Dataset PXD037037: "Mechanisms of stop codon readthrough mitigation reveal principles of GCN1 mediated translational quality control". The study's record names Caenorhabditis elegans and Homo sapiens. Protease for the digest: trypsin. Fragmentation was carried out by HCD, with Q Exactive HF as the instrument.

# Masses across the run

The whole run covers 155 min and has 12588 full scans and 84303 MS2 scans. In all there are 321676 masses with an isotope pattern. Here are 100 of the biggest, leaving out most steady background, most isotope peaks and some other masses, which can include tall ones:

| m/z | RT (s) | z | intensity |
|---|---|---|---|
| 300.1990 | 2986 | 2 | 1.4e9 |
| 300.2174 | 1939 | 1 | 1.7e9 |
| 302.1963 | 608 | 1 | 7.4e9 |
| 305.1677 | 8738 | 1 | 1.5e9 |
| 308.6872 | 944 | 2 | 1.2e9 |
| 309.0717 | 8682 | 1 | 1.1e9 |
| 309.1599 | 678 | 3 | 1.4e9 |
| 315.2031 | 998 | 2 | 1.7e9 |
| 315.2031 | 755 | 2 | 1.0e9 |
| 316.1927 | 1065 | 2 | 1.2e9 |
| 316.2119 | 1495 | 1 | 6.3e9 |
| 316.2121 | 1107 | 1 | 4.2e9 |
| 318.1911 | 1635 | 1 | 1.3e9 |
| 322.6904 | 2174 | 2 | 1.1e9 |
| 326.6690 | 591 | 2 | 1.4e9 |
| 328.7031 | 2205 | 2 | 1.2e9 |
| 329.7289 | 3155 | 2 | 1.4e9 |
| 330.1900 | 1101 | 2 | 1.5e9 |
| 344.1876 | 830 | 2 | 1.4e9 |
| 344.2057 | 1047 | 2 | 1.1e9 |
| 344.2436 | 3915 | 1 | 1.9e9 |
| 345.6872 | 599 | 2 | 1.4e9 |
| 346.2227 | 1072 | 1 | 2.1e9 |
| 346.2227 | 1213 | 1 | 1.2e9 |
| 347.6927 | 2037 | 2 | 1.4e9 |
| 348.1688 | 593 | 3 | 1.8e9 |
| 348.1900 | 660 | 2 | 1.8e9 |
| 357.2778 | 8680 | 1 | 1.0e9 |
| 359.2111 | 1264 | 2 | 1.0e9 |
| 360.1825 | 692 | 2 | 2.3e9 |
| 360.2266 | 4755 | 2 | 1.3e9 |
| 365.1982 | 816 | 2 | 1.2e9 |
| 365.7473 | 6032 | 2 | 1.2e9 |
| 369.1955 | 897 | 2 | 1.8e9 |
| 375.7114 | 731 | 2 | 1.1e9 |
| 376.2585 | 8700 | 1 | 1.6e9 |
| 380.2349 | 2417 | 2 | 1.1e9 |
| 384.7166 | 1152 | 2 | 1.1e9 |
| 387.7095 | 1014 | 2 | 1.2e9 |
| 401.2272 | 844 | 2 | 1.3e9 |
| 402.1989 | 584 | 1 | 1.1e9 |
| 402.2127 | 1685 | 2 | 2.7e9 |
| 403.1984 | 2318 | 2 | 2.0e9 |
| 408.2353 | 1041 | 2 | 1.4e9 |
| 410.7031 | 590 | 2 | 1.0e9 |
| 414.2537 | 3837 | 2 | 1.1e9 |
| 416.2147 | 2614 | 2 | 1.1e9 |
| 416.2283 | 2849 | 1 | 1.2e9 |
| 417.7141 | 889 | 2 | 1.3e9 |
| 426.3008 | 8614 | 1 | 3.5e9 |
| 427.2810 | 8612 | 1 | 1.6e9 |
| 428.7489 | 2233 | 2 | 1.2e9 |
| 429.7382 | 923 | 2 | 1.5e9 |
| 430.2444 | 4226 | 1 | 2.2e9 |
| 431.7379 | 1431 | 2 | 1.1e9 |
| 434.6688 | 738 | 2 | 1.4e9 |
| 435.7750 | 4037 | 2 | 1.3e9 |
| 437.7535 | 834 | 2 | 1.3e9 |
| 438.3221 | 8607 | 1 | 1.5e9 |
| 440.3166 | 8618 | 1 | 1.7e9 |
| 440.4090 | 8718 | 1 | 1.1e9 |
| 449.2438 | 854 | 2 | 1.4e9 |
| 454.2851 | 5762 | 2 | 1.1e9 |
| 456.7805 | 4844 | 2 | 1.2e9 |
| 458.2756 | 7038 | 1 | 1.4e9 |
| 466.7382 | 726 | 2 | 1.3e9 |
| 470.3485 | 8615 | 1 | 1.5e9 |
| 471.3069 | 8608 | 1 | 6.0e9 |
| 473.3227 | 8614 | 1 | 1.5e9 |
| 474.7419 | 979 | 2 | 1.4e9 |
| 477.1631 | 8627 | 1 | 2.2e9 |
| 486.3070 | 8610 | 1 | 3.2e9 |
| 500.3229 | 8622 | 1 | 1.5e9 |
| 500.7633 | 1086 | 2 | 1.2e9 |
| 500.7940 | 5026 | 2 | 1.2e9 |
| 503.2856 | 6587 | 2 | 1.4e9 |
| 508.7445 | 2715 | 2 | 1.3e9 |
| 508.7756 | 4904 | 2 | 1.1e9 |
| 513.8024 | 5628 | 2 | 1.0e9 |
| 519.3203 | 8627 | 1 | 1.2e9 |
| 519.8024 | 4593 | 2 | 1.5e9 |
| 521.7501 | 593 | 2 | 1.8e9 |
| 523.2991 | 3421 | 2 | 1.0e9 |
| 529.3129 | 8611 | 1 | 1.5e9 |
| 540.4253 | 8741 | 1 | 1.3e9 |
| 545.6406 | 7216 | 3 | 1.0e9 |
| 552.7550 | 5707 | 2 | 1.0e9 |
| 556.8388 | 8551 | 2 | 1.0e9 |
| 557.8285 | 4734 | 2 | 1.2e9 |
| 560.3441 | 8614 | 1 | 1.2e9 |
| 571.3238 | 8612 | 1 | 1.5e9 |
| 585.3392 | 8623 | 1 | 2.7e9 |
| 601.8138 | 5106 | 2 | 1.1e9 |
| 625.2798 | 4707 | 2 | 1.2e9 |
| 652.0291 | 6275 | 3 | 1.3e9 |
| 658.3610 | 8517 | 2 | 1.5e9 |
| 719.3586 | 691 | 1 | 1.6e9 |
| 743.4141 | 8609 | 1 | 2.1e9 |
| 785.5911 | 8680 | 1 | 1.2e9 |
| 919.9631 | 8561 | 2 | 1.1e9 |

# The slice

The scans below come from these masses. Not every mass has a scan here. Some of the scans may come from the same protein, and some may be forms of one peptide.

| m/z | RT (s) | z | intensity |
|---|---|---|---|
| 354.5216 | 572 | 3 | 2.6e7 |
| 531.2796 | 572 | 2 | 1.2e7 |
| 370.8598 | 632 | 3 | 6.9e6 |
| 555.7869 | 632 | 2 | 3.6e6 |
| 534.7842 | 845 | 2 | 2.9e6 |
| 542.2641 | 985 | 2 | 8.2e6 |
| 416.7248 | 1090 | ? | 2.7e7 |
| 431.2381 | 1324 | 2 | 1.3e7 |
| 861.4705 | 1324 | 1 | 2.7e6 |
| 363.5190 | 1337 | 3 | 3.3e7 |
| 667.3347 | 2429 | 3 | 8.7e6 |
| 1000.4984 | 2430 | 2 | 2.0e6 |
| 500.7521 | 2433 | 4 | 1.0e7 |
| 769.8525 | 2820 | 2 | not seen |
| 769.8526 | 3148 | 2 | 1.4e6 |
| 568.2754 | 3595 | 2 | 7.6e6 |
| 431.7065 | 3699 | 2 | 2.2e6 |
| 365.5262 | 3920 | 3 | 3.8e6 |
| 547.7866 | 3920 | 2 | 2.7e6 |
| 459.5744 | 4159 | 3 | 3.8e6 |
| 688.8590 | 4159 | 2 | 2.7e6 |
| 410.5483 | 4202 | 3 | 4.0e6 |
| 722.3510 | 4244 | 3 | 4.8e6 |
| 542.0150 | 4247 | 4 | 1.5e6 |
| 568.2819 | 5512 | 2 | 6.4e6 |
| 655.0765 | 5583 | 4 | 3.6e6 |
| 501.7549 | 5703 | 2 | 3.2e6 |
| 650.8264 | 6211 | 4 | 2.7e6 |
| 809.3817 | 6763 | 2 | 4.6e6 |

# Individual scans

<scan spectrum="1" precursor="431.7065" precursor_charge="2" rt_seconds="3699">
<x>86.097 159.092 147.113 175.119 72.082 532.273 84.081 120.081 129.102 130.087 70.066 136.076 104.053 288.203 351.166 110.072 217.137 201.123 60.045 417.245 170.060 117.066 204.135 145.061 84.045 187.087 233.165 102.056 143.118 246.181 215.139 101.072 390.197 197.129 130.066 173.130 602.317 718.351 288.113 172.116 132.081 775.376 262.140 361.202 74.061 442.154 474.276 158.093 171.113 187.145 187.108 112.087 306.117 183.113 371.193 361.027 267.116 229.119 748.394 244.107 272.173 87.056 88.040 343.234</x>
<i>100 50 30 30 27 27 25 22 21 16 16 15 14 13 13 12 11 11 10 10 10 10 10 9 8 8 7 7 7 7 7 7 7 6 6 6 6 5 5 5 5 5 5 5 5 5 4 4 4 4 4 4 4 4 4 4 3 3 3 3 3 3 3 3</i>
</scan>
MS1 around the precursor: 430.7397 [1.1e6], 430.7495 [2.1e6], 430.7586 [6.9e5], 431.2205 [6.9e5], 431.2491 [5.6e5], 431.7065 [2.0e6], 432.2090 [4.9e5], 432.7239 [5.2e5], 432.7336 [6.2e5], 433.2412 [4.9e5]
Peptide candidates:
#1 SGWDELR - 99%
Ion assignments: 60.05: a1; 84.05: imm. E-H2O; 86.10: imm. L/I; 88.04: imm. D; 102.06: imm. E; 112.09: imm. R-NH3; 117.07: a2; 145.06: b2; 158.09: y1-NH3; 159.09: imm. W; 175.12: y1; 244.11: int(GW); 288.20: y2; 351.17: y5-NH3++; 417.25: y3; 532.27: y4; 718.35: y5; 775.38: y6

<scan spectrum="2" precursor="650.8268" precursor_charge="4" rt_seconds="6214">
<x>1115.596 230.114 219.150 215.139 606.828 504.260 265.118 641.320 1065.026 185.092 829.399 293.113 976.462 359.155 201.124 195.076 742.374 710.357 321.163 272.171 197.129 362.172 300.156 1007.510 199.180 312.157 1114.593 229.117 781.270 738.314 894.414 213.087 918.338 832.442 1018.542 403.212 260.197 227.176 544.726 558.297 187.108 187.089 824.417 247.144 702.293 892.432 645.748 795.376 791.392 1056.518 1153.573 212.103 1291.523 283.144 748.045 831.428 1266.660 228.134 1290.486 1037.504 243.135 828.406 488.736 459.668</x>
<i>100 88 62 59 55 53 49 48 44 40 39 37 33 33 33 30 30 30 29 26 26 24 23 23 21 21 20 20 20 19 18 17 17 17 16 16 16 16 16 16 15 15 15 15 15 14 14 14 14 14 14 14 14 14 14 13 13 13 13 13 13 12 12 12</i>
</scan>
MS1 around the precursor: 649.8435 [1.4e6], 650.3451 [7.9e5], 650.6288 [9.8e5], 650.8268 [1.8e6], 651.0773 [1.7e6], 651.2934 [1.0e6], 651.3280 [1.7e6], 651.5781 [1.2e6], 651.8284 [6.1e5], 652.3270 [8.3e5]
Peptide candidates:
#1 TQEISLLRPSPSGEEFSTHTMPR - 90%
Ion assignments: 212.10: b2-H2O; 213.09: b2-NH3; 230.11: b2; 272.17: y2; 312.16: y5-H2O++; 321.16: y5++; 359.16: b3; 403.21: y3; 488.74: y8++; 504.26: y4; 641.32: y5; 710.36: y19+++; 742.37: y6; 748.05: y20+++; 829.40: y7; 976.46: y8; 1056.52: y19-NH3++; 1065.03: y19++

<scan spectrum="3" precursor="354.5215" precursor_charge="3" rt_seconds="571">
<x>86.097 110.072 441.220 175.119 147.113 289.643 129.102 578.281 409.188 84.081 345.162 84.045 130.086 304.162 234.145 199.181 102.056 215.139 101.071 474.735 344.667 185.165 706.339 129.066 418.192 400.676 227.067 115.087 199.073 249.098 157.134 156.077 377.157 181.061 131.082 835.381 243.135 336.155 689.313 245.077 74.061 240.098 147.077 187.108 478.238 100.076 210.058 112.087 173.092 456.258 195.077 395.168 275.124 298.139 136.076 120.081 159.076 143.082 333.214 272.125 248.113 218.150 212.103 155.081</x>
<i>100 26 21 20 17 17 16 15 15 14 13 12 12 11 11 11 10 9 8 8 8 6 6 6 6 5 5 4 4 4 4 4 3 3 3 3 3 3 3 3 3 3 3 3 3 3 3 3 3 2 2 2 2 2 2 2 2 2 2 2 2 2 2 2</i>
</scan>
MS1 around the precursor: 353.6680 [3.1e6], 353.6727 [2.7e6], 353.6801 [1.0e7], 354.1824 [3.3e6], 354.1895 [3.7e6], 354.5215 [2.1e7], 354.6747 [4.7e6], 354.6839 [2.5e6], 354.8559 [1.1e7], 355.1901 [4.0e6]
Peptide candidates:
#1 ILEQHHER - 99%
Ion assignments: 84.05: imm. E-H2O; 86.10: imm. L/I; 101.07: imm. Q; 102.06: imm. E; 110.07: imm. H; 112.09: imm. R-NH3; 175.12: y1; 199.18: a2; 215.14: int(LE-CO); 243.14: int(LE); 275.12: int(HH); 289.64: y4++; 304.16: y2; 344.67: y5-H2O++; 345.16: y5-NH3++; 377.16: int(EQH-H2O); 395.17: int(EQH); 409.19: y6-H2O++; 418.19: y6++; 441.22: y3; 474.74: y7++; 578.28: y4; 689.31: y5-NH3; 706.34: y5; 835.38: y6

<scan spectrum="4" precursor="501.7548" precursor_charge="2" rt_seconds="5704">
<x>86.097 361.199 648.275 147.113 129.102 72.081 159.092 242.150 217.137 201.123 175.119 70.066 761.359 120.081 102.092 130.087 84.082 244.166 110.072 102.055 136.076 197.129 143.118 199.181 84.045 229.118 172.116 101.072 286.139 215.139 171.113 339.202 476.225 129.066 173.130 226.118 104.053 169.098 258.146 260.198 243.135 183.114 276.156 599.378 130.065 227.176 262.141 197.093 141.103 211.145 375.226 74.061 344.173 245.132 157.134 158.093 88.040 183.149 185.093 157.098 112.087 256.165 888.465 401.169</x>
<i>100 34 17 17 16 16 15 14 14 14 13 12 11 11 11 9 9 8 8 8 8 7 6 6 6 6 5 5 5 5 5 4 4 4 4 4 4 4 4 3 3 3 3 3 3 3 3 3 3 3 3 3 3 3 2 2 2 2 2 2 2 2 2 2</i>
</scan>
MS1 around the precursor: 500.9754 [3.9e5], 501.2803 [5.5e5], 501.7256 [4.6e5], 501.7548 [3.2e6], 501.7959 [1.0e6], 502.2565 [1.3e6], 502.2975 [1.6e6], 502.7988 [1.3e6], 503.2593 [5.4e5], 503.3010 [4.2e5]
Peptide candidates:
#1 AGLLGDDWR - 99%
Ion assignments: 86.10: imm. L/I; 88.04: imm. D; 101.07: a2; 112.09: imm. R-NH3; 129.07: b2; 143.12: int(GL-CO); 158.09: y1-NH3; 159.09: imm. W; 171.11: int(GL); 175.12: y1; 199.18: int(LL-CO); 227.18: int(LL); 242.15: b3; 286.14: int(LGD); 344.17: y2-NH3; 361.20: y2; 401.17: int(LGDD); 476.23: y3; 648.28: y5; 761.36: y6

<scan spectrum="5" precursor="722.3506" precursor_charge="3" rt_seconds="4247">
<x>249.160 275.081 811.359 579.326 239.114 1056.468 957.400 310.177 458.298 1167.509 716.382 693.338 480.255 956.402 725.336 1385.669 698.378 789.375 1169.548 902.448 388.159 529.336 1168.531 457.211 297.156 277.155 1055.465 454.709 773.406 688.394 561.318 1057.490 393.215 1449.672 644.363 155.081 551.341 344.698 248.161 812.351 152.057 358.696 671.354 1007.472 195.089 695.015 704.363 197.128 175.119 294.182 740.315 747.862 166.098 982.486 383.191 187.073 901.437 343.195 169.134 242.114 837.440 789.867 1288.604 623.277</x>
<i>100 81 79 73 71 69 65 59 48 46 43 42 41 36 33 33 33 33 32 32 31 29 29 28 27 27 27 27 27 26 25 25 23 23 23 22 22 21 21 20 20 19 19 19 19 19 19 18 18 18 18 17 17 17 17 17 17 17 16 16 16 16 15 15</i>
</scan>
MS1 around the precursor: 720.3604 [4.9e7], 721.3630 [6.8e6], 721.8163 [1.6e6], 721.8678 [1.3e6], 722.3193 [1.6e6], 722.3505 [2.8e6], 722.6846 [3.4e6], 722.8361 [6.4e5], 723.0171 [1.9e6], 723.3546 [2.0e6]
Peptide candidates:
#1 HTIQVHPGSSGYTETLM[Oxidation]YK - 90%
Ion assignments: 239.11: b2; 242.11: int(PGS); 310.18: y2; 358.70: b6++; 393.22: y3-CH4SO; 457.21: y3; 480.26: b4; 561.32: b5-H2O; 579.33: b5; 671.35: y5; 688.39: a6; 693.34: y13-CH4SO++; 698.38: b6-H2O; 716.38: b6; 725.34: y13++; 747.86: b14++; 789.38: b15-H2O++; 789.87: b15-NH3++; 837.44: y7-CH4SO; 901.44: y7; 1288.60: y12-CH4SO; 1385.67: y13-CH4SO; 1449.67: y13

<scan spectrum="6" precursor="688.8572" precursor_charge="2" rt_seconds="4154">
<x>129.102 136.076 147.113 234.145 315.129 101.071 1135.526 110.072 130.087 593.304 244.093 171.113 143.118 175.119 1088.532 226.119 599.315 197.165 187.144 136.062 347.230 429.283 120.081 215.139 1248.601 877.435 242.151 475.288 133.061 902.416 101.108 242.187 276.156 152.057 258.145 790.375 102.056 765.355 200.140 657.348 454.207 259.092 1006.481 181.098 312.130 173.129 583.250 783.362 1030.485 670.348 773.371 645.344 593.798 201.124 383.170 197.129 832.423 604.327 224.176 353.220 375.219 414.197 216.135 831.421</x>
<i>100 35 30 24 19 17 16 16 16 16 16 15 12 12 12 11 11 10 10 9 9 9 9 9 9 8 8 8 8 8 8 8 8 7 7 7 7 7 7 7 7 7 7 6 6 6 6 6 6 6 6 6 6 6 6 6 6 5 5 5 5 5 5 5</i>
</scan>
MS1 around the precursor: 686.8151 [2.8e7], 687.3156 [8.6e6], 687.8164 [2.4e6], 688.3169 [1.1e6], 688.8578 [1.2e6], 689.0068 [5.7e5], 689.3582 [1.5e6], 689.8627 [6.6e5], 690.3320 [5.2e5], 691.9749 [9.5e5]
Peptide candidates:
#1 KLEESWEQLSK - 99%
Ion assignments: 101.07: imm. Q; 101.11: a1; 102.06: imm. E; 129.10: y1-H2O; 130.09: y1-NH3; 147.11: y1; 216.14: y2-H2O; 224.18: b2-H2O; 234.15: y2; 242.19: b2; 347.23: y3; 353.22: b3-H2O; 475.29: y4; 604.33: y5; 773.37: b6; 877.44: y7; 902.42: b7; 1006.48: y8; 1030.49: b8; 1135.53: y9; 1248.60: y10

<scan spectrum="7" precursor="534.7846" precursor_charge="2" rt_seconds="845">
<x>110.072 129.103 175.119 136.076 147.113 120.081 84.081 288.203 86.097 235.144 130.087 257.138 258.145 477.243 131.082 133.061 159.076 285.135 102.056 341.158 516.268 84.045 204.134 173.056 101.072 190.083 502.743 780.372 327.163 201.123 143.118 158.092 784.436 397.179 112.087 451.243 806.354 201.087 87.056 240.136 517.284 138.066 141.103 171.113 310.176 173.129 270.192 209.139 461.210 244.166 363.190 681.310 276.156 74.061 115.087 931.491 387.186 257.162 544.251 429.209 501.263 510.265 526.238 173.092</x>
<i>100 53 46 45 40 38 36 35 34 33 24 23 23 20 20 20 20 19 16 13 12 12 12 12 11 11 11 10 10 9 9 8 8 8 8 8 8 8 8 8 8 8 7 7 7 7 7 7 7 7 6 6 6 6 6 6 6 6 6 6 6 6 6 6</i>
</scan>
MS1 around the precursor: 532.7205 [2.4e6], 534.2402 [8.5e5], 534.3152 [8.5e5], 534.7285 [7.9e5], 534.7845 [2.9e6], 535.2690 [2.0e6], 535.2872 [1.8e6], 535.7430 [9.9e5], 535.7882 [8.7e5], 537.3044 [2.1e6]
Peptide candidates:
#1 HFASTHIQK - 99%
Ion assignments: 74.06: imm. T; 84.05: imm. Q-NH3; 84.08: imm. K-NH3; 86.10: imm. L/I; 101.07: imm. Q; 110.07: imm. H; 120.08: imm. F; 129.10: y1-H2O; 130.09: y1-NH3; 147.11: y1; 257.14: a2; 257.16: y2-H2O; 258.15: y2-NH3; 285.14: b2; 341.16: b6++; 526.24: b5-H2O; 544.25: b5; 681.31: b6; 784.44: y7; 931.49: y8

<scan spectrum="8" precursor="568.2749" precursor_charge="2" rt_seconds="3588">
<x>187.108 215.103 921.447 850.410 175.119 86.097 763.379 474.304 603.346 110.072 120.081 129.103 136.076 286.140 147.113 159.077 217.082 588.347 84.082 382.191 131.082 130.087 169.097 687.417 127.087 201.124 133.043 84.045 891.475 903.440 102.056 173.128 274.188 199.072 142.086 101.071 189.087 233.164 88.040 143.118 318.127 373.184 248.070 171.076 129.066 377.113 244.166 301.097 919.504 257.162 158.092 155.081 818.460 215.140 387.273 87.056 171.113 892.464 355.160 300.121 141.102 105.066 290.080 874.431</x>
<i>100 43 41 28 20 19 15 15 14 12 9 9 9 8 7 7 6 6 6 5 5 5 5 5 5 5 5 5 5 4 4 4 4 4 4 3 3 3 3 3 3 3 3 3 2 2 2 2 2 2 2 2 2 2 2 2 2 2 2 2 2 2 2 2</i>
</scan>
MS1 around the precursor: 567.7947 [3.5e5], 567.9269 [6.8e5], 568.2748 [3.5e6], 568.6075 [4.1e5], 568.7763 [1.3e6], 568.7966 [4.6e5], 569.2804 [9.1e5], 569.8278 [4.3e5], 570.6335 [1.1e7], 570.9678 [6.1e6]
Peptide candidates:
#1 DVASC[Carbamidomethyl]ESLVR - 99%
Ion assignments: 84.05: imm. E-H2O; 86.10: imm. L/I; 88.04: a1; 102.06: imm. E; 131.08: int(AS-CO); 133.04: imm. C(cam); 143.12: int(VA-CO); 158.09: y1-NH3; 159.08: int(AS); 171.11: int(VA); 173.13: int(SL-CO); 175.12: y1; 187.11: a2; 189.09: int(ES-CO); 199.07: int(ES-H2O); 201.12: int(SL); 215.10: b2; 217.08: int(ES); 248.07: int(SC[Carbamidomethyl]); 257.16: y2-NH3; 274.19: y2; 286.14: b3; 290.08: int(C[Carbamidomethyl]E); 355.16: b4-H2O; 373.18: y6-H2O++; 377.11: int(SC[Carbamidomethyl]E); 382.19: y6++; 387.27: y3; 474.30: y4; 603.35: y5; 763.38: y6; 850.41: y7; 903.44: y8-H2O; 921.45: y8

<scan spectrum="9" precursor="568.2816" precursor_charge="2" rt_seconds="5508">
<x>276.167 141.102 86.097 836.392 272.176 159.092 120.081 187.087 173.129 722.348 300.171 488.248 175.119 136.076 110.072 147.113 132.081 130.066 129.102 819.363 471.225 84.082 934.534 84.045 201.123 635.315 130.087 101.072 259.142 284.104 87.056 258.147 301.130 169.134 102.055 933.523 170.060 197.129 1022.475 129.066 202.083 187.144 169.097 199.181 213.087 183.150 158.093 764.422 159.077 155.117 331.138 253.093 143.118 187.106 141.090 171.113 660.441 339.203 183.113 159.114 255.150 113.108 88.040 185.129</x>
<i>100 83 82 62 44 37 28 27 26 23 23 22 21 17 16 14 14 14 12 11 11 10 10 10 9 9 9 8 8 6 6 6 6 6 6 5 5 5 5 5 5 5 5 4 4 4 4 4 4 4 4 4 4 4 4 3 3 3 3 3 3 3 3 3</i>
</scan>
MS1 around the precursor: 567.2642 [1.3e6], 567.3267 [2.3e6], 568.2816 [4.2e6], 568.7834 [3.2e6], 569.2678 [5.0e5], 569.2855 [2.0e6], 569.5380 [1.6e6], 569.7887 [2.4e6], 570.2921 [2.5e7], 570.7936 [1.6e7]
Peptide candidates:
#1 LWNSFPDTR - 99%
Ion assignments: 86.10: imm. L/I; 87.06: imm. N; 88.04: imm. D; 120.08: imm. F; 158.09: y1-NH3; 159.09: imm. W; 175.12: y1; 202.08: int(NS); 213.09: int(PD); 259.14: y2-NH3; 272.18: a2; 276.17: y2; 300.17: b2; 301.13: int(WN); 471.23: y4-NH3; 488.25: y4; 635.32: y5; 722.35: y6; 819.36: y7-NH3; 836.39: y7; 1022.48: y8

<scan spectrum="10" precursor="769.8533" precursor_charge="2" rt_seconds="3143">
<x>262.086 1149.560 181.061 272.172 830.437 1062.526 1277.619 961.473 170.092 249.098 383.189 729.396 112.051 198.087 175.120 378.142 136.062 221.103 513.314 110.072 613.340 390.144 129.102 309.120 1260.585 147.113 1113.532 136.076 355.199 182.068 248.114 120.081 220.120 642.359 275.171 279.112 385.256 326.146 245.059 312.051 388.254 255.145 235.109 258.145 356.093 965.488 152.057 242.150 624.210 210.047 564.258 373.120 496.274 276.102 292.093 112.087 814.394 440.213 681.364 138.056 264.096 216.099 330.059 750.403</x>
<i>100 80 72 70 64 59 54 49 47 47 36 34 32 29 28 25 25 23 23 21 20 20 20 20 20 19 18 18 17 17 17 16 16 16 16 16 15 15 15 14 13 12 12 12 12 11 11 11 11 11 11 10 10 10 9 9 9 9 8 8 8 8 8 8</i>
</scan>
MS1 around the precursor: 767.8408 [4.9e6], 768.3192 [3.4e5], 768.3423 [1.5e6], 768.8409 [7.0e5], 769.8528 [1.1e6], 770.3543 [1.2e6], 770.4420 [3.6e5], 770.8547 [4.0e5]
Peptide candidates:
#1 NM[Oxidation]QSTMTSEQLPR - 99%
Ion assignments: 112.09: imm. R-NH3; 175.12: y1; 198.09: b2-CH4SO; 216.10: int(QS); 242.15: int(QL); 245.06: b2-NH3; 255.15: y2-NH3; 262.09: b2; 272.17: y2; 276.10: int(M[Oxidation]Q); 326.15: b3-CH4SO; 373.12: b3-NH3; 385.26: y3; 390.14: b3; 513.31: y4; 642.36: y5; 729.40: y6; 830.44: y7; 961.47: y8; 1062.53: y9; 1149.56: y10; 1260.59: y11-NH3; 1277.62: y11

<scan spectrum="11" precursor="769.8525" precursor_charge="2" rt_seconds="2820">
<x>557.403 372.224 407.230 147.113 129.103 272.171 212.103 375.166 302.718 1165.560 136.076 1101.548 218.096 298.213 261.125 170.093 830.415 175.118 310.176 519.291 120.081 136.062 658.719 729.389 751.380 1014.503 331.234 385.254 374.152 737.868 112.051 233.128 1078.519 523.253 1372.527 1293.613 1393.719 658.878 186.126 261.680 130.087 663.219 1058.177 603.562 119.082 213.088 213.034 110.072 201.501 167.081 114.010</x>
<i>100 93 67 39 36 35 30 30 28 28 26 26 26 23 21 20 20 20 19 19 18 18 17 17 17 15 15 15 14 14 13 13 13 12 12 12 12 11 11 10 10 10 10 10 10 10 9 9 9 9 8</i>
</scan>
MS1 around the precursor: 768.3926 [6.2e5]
Same precursor as scan 10, but 5 min earlier. A modification may sit on another residue here, which would move the fragments between the two sites. Shared peaks include that scan's y1, y2, y3 and y6.
Peptide candidates:
#1 NMQSTM[Oxidation]TSEQLPR - 99%
Ion assignments: 175.12: y1; 218.10: a2; 272.17: y2; 374.15: b3; 385.25: y3; 729.39: y6; 1078.52: y9; 1101.55: y10-CH4SO; 1165.56: y10; 1293.61: y11

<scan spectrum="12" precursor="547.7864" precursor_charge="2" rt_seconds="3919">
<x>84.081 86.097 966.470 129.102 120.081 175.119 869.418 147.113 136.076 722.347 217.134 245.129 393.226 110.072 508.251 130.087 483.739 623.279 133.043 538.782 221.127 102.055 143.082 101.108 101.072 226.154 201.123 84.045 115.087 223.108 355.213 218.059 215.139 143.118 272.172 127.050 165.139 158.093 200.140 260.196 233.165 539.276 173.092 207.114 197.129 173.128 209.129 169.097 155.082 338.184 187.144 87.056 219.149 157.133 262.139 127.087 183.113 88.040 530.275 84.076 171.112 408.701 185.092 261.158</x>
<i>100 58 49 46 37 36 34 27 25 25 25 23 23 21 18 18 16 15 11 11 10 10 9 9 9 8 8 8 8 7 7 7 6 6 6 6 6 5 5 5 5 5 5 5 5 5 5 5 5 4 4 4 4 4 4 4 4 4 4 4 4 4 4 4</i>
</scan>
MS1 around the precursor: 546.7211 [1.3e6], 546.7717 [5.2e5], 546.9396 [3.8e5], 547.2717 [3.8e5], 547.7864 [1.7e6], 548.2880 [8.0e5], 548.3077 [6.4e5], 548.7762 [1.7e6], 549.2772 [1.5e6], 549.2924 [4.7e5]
Peptide candidates:
#1 KPFVDDFAR - 99%
Ion assignments: 84.08: imm. K-NH3; 88.04: imm. D; 101.11: a1; 120.08: imm. F; 158.09: y1-NH3; 175.12: y1; 209.13: b2-NH3; 226.15: b2; 355.21: b3-H2O; 393.23: y3; 483.74: y8++; 508.25: y4; 538.78: parent-H2O++; 539.28: parent-NH3++; 623.28: y5; 722.35: y6; 869.42: y7; 966.47: y8

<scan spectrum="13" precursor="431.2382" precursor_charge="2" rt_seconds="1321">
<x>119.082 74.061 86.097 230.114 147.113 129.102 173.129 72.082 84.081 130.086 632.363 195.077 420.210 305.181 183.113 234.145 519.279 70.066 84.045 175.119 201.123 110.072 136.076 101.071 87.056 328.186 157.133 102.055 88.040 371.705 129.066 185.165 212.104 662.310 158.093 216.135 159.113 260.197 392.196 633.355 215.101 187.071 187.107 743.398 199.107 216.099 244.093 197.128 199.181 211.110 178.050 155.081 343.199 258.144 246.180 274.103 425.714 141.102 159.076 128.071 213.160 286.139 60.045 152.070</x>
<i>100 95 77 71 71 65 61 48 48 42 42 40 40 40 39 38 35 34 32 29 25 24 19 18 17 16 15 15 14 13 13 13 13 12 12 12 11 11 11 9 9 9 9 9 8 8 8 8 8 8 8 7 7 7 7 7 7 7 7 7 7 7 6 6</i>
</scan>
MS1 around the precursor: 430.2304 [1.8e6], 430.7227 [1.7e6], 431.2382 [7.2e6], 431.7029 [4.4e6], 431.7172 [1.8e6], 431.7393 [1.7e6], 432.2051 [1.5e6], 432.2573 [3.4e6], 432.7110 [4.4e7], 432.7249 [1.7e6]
Peptide candidates:
#1 TQIVDASK - 99%
Ion assignments: 60.05: imm. S; 72.08: imm. V; 74.06: a1; 84.05: imm. Q-NH3; 84.08: imm. K-NH3; 86.10: imm. L/I; 88.04: imm. D; 101.07: imm. Q; 129.10: y1-H2O; 130.09: y1-NH3; 147.11: y1; 159.08: int(AS); 185.17: int(IV-CO); 187.07: int(DA); 187.11: int(VD-CO); 212.10: b2-H2O; 213.16: int(IV); 215.10: int(VD); 216.14: y2-H2O; 230.11: b2; 234.15: y2; 274.10: int(DAS); 286.14: int(VDA); 305.18: y3; 328.19: int(IVD); 343.20: b3; 371.71: y7-H2O++; 420.21: y4; 519.28: y5; 632.36: y6; 743.40: y7-NH3

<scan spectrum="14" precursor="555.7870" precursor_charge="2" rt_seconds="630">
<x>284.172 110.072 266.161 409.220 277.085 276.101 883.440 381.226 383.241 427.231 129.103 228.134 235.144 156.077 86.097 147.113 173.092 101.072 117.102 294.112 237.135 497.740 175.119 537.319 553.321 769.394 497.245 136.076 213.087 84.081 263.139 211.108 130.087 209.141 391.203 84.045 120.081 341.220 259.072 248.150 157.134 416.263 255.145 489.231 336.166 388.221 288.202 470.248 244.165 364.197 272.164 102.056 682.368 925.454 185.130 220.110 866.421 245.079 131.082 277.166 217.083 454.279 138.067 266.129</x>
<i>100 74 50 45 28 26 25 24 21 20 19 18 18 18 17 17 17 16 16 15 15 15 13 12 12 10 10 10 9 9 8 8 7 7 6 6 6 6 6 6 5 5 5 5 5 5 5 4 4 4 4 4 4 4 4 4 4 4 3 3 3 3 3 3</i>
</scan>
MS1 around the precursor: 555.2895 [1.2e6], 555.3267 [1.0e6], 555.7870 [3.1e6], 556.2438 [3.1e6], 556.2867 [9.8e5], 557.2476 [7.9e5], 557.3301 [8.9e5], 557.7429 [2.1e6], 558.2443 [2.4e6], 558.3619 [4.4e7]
Peptide candidates:
#1 VQNSEHQLR - 99%
Ion assignments: 84.05: imm. E-H2O; 86.10: imm. L/I; 101.07: imm. Q; 102.06: imm. E; 110.07: imm. H; 175.12: y1; 211.11: b2-NH3; 228.13: b2; 277.17: y4++; 288.20: y2; 416.26: y3; 497.25: y8-H2O++; 497.74: y8-NH3++; 553.32: y4; 682.37: y5; 769.39: y6; 866.42: y7-NH3; 883.44: y7

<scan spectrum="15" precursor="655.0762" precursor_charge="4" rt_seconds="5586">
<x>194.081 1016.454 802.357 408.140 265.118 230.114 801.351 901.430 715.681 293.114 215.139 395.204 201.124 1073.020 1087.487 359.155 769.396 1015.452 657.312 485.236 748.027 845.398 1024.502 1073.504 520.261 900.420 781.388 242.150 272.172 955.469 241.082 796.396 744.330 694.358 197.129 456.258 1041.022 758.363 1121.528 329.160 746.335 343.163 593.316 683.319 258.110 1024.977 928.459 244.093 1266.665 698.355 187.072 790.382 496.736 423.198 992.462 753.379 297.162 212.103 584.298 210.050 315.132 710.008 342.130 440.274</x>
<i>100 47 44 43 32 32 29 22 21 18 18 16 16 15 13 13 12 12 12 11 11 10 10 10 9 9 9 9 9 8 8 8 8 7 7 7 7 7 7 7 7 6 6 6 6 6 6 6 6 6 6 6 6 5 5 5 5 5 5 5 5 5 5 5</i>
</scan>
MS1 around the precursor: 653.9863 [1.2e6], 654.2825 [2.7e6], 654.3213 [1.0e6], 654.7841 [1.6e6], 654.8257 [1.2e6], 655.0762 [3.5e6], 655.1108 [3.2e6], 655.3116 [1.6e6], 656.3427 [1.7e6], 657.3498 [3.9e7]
Peptide candidates:
#1 TQEISLLRPSPSGEEFSTHTM[Oxidation]PR selected as M+1 - 90%
Ion assignments: 212.10: b2-H2O; 230.11: b2; 272.17: y2; 297.16: y5-CH4SO++; 329.16: y5++; 342.13: b3-NH3; 359.16: b3; 423.20: y7++; 456.26: y4-CH4SO; 496.74: y8++; 520.26: y4; 593.32: y5-CH4SO; 657.31: y5; 694.36: y6-CH4SO; 715.68: y19+++; 746.34: y13++; 753.38: y20+++; 758.36: y6; 796.40: y21+++; 845.40: y7; 928.46: y8-CH4SO; 992.46: y8; 1041.02: y19-CH4SO++; 1073.02: y19++

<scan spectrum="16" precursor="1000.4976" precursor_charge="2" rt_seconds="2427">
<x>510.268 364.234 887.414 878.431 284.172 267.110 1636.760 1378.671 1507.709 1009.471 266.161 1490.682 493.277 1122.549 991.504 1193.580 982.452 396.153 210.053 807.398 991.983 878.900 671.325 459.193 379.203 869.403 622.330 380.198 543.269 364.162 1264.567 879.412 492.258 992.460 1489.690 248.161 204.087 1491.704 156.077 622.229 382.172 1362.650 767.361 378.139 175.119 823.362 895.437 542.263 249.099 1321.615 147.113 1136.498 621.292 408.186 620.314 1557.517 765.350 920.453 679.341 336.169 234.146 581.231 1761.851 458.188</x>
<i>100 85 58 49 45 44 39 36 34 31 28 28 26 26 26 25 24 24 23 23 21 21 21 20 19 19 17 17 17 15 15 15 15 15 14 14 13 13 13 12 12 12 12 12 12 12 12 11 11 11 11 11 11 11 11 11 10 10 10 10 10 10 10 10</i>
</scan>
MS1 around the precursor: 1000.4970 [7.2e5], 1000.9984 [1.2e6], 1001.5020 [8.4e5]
Peptide candidates:
#1 LLHEEGQALNQEQPEHK - 99%
Ion assignments: 147.11: y1; 249.10: int(HE-H2O); 266.16: y2-H2O; 267.11: int(HE); 284.17: y2; 364.16: int(PEH); 364.23: b3; 378.14: int(HEE-H2O); 396.15: int(HEE); 492.26: y4-H2O; 493.28: b4; 510.27: y4; 620.31: y5-H2O; 621.29: y5-NH3; 622.33: b5; 679.34: b6; 767.36: y6; 807.40: b7; 878.43: b8; 878.90: y15-NH3++; 887.41: y15++; 895.44: y7; 991.50: b9; 991.98: parent-NH3++; 992.46: y8-NH3; 1009.47: y8; 1122.55: y9; 1193.58: y10; 1362.65: b12; 1378.67: y12; 1489.69: y13-H2O; 1490.68: y13-NH3; 1507.71: y13; 1636.76: y14

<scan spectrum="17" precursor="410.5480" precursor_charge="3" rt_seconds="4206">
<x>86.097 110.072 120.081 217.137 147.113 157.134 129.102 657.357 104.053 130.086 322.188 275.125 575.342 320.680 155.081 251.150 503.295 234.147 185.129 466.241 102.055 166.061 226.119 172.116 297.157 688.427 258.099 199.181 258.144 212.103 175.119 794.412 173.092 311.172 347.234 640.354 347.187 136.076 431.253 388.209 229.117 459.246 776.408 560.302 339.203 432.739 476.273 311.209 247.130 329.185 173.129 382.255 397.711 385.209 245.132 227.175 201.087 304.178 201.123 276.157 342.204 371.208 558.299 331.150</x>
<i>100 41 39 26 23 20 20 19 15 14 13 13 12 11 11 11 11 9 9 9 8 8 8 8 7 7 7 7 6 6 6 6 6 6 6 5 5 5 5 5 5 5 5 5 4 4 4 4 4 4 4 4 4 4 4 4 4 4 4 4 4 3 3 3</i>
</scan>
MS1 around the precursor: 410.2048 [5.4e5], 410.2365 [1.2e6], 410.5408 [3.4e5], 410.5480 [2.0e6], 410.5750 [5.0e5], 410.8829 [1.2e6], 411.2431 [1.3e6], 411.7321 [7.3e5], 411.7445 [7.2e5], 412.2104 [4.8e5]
Peptide candidates:
#1 EAFELHSLQR - 90%
Ion assignments: 86.10: imm. L/I; 102.06: a1; 110.07: imm. H; 120.08: imm. F; 173.09: a2; 175.12: y1; 201.09: b2; 311.17: int(SLQ-H2O); 320.68: y5++; 329.19: int(SLQ); 432.74: y7-H2O++; 466.24: int(HSLQ); 503.30: y4; 640.35: y5

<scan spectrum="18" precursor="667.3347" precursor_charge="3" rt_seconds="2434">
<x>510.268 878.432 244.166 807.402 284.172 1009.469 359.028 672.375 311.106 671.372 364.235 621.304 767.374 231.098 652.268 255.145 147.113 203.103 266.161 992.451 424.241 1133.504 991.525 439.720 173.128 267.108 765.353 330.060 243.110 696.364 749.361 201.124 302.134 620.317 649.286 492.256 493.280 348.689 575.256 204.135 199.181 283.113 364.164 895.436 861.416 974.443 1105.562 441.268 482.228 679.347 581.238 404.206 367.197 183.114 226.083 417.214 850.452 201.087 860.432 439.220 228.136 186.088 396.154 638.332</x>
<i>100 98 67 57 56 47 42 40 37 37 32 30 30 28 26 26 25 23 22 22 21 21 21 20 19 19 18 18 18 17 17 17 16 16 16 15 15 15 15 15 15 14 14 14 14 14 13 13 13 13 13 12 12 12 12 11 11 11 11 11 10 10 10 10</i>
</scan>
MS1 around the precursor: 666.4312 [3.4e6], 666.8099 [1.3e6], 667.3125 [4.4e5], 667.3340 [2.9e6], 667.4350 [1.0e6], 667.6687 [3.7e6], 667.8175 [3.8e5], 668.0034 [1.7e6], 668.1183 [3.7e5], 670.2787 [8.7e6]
The same neutral mass as scan 16, in a different charge state and at about the same time. The peaks in common include that scan's b8, b9, y1, y2, y4, y6, y7 and y8.
Peptide candidates:
#1 LLHEEGQALNQEQPEHK - 99%
Ion assignments: 147.11: y1; 186.09: int(GQ); 199.18: a2; 228.14: int(LN); 243.11: int(NQ); 266.16: y2-H2O; 267.11: int(HE); 284.17: y2; 364.16: int(PEH); 364.24: b3; 396.15: int(HEE); 404.21: b7++; 439.22: y7-H2O++; 439.72: b8++; 492.26: y4-H2O; 493.28: b4; 510.27: y4; 620.32: y5-H2O; 621.30: y5-NH3; 638.33: y5; 679.35: b6; 749.36: y6-H2O; 767.37: y6; 807.40: b7; 860.43: b8-H2O; 861.42: b8-NH3; 878.43: b8; 895.44: y7; 991.53: b9; 992.45: y8-NH3; 1009.47: y8; 1105.56: b10

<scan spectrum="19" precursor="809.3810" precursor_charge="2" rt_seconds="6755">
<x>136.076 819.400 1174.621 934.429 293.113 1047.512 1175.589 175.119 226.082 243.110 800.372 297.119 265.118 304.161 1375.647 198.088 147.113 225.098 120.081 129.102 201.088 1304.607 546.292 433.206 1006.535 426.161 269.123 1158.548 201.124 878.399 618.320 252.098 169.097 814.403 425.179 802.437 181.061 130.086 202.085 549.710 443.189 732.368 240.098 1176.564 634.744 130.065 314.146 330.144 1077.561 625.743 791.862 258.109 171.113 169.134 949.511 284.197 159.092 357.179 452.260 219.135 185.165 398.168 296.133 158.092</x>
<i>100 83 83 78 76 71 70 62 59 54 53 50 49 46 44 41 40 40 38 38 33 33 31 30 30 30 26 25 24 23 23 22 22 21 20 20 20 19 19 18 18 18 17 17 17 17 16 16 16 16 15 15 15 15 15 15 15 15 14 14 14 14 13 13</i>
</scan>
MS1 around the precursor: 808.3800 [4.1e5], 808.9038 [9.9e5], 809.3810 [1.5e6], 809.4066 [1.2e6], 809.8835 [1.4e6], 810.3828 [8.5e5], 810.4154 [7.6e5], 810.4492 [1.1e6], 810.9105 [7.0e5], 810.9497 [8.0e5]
Peptide candidates:
#1 QNAEQLDSWLEER - 99%
Ion assignments: 158.09: y1-NH3; 159.09: imm. W; 175.12: y1; 201.09: int(AE); 225.10: b2-H2O; 226.08: b2-NH3; 240.10: int(EQ-H2O); 243.11: b2; 258.11: int(EQ); 296.13: b3-H2O; 297.12: b3-NH3; 304.16: y2; 314.15: b3; 357.18: int(QLD); 425.18: b4-H2O; 426.16: b4-NH3; 433.21: y3; 443.19: b4; 546.29: y4; 732.37: y5; 800.37: parent-H2O++; 819.40: y6; 934.43: y7; 1047.51: y8; 1158.55: y9-NH3; 1304.61: y10; 1375.65: y11

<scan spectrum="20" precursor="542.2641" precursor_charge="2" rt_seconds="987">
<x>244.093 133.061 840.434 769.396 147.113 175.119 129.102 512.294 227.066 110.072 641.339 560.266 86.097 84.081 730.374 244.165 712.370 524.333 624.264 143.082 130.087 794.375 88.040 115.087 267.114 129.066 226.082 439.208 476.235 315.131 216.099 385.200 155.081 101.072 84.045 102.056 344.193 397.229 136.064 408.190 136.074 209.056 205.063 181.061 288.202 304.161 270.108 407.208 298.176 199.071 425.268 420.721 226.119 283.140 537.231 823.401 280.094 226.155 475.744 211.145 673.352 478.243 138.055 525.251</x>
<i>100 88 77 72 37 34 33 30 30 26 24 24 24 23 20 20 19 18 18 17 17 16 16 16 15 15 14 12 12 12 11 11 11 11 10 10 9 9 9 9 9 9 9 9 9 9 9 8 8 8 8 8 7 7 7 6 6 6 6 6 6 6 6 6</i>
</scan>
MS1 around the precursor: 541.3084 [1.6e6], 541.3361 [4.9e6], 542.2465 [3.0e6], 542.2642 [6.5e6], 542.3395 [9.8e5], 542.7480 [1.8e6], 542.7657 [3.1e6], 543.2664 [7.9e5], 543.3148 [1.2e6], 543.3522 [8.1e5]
Peptide candidates:
#1 DQAGAESHLR - 99%
Ion assignments: 84.05: imm. E-H2O; 86.10: imm. L/I; 88.04: a1; 101.07: imm. Q; 102.06: imm. E; 110.07: imm. H; 129.07: int(AG); 175.12: y1; 216.10: a2; 226.08: b2-H2O; 227.07: b2-NH3; 244.09: b2; 288.20: y2; 315.13: b3; 385.20: y7++; 420.72: y8++; 425.27: y3; 475.74: y9-H2O++; 476.24: y9-NH3++; 512.29: y4; 641.34: y5; 712.37: y6; 769.40: y7; 823.40: y8-NH3; 840.43: y8
Likely co-fragmented peptide: AAM[Oxidation]GLSEGGM[Oxidation]K/2 at m/z 542.25, with 143.08: b2; 147.11: y1; 408.19: y4; 537.23: y5; 624.26: y6; 794.38: y8

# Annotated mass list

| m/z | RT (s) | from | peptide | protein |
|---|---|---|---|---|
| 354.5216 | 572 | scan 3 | ILEQHHER | sma-1 |
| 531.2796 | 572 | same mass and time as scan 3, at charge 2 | ILEQHHER | sma-1 |
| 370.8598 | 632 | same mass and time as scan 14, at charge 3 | VQNSEHQLR | sma-1 |
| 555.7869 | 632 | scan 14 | VQNSEHQLR | sma-1 |
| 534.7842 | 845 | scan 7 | HFASTHIQK | sma-1 |
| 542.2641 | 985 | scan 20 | DQAGAESHLR | sma-1 |
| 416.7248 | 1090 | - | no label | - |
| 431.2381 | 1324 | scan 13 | TQIVDASK | sma-1 |
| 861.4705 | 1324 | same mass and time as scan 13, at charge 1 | TQIVDASK | sma-1 |
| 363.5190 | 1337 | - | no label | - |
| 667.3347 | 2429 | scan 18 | LLHEEGQALNQEQPEHK | sma-1 |
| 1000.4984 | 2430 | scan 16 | LLHEEGQALNQEQPEHK | sma-1 |
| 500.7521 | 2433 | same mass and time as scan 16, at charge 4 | LLHEEGQALNQEQPEHK | sma-1 |
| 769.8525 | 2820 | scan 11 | NMQSTM[Oxidation]TSEQLPR | sma-1 |
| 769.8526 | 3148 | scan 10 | NM[Oxidation]QSTMTSEQLPR | sma-1 |
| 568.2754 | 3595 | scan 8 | DVASC[Carbamidomethyl]ESLVR | sma-1 |
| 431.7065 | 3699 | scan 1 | SGWDELR | sma-1 |
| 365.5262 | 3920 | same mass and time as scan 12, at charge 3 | KPFVDDFAR | sma-1 |
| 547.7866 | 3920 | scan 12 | KPFVDDFAR | sma-1 |
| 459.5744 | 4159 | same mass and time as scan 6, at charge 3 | KLEESWEQLSK | sma-1 |
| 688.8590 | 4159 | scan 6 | KLEESWEQLSK | sma-1 |
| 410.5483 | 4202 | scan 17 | EAFELHSLQR | sma-1 |
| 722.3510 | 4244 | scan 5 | HTIQVHPGSSGYTETLM[Oxidation]YK | sma-1 |
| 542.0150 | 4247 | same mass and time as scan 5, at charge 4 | HTIQVHPGSSGYTETLM[Oxidation]YK | sma-1 |
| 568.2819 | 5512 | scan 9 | LWNSFPDTR | sma-1 |
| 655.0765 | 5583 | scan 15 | TQEISLLRPSPSGEEFSTHTM[Oxidation]PR selected as M+1 | sma-1 |
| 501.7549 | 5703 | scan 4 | AGLLGDDWR | sma-1 |
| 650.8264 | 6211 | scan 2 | TQEISLLRPSPSGEEFSTHTMPR | sma-1 |
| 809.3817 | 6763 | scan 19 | QNAEQLDSWLEER | sma-1 |

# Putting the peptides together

- Scans 1, 2, 3, 4, 5, 6, 7, 8, 9, 10, 11, 12, 13, 14, 15, 16, 17, 18, 19 and 20: 17 peptides of Spectrin beta chain (sma-1, G5EFW3). These scans cover residues 2596-2606, 2657-2664, 2677-2693, 2703-2711, 2916-2922, 2934-2943, 3113-3121, 3179-3188, 3248-3255, 3430-3438, 3488-3510, 3523-3531, 3583-3604, 3691-3713 and 4065-4083 of its 4166 residues.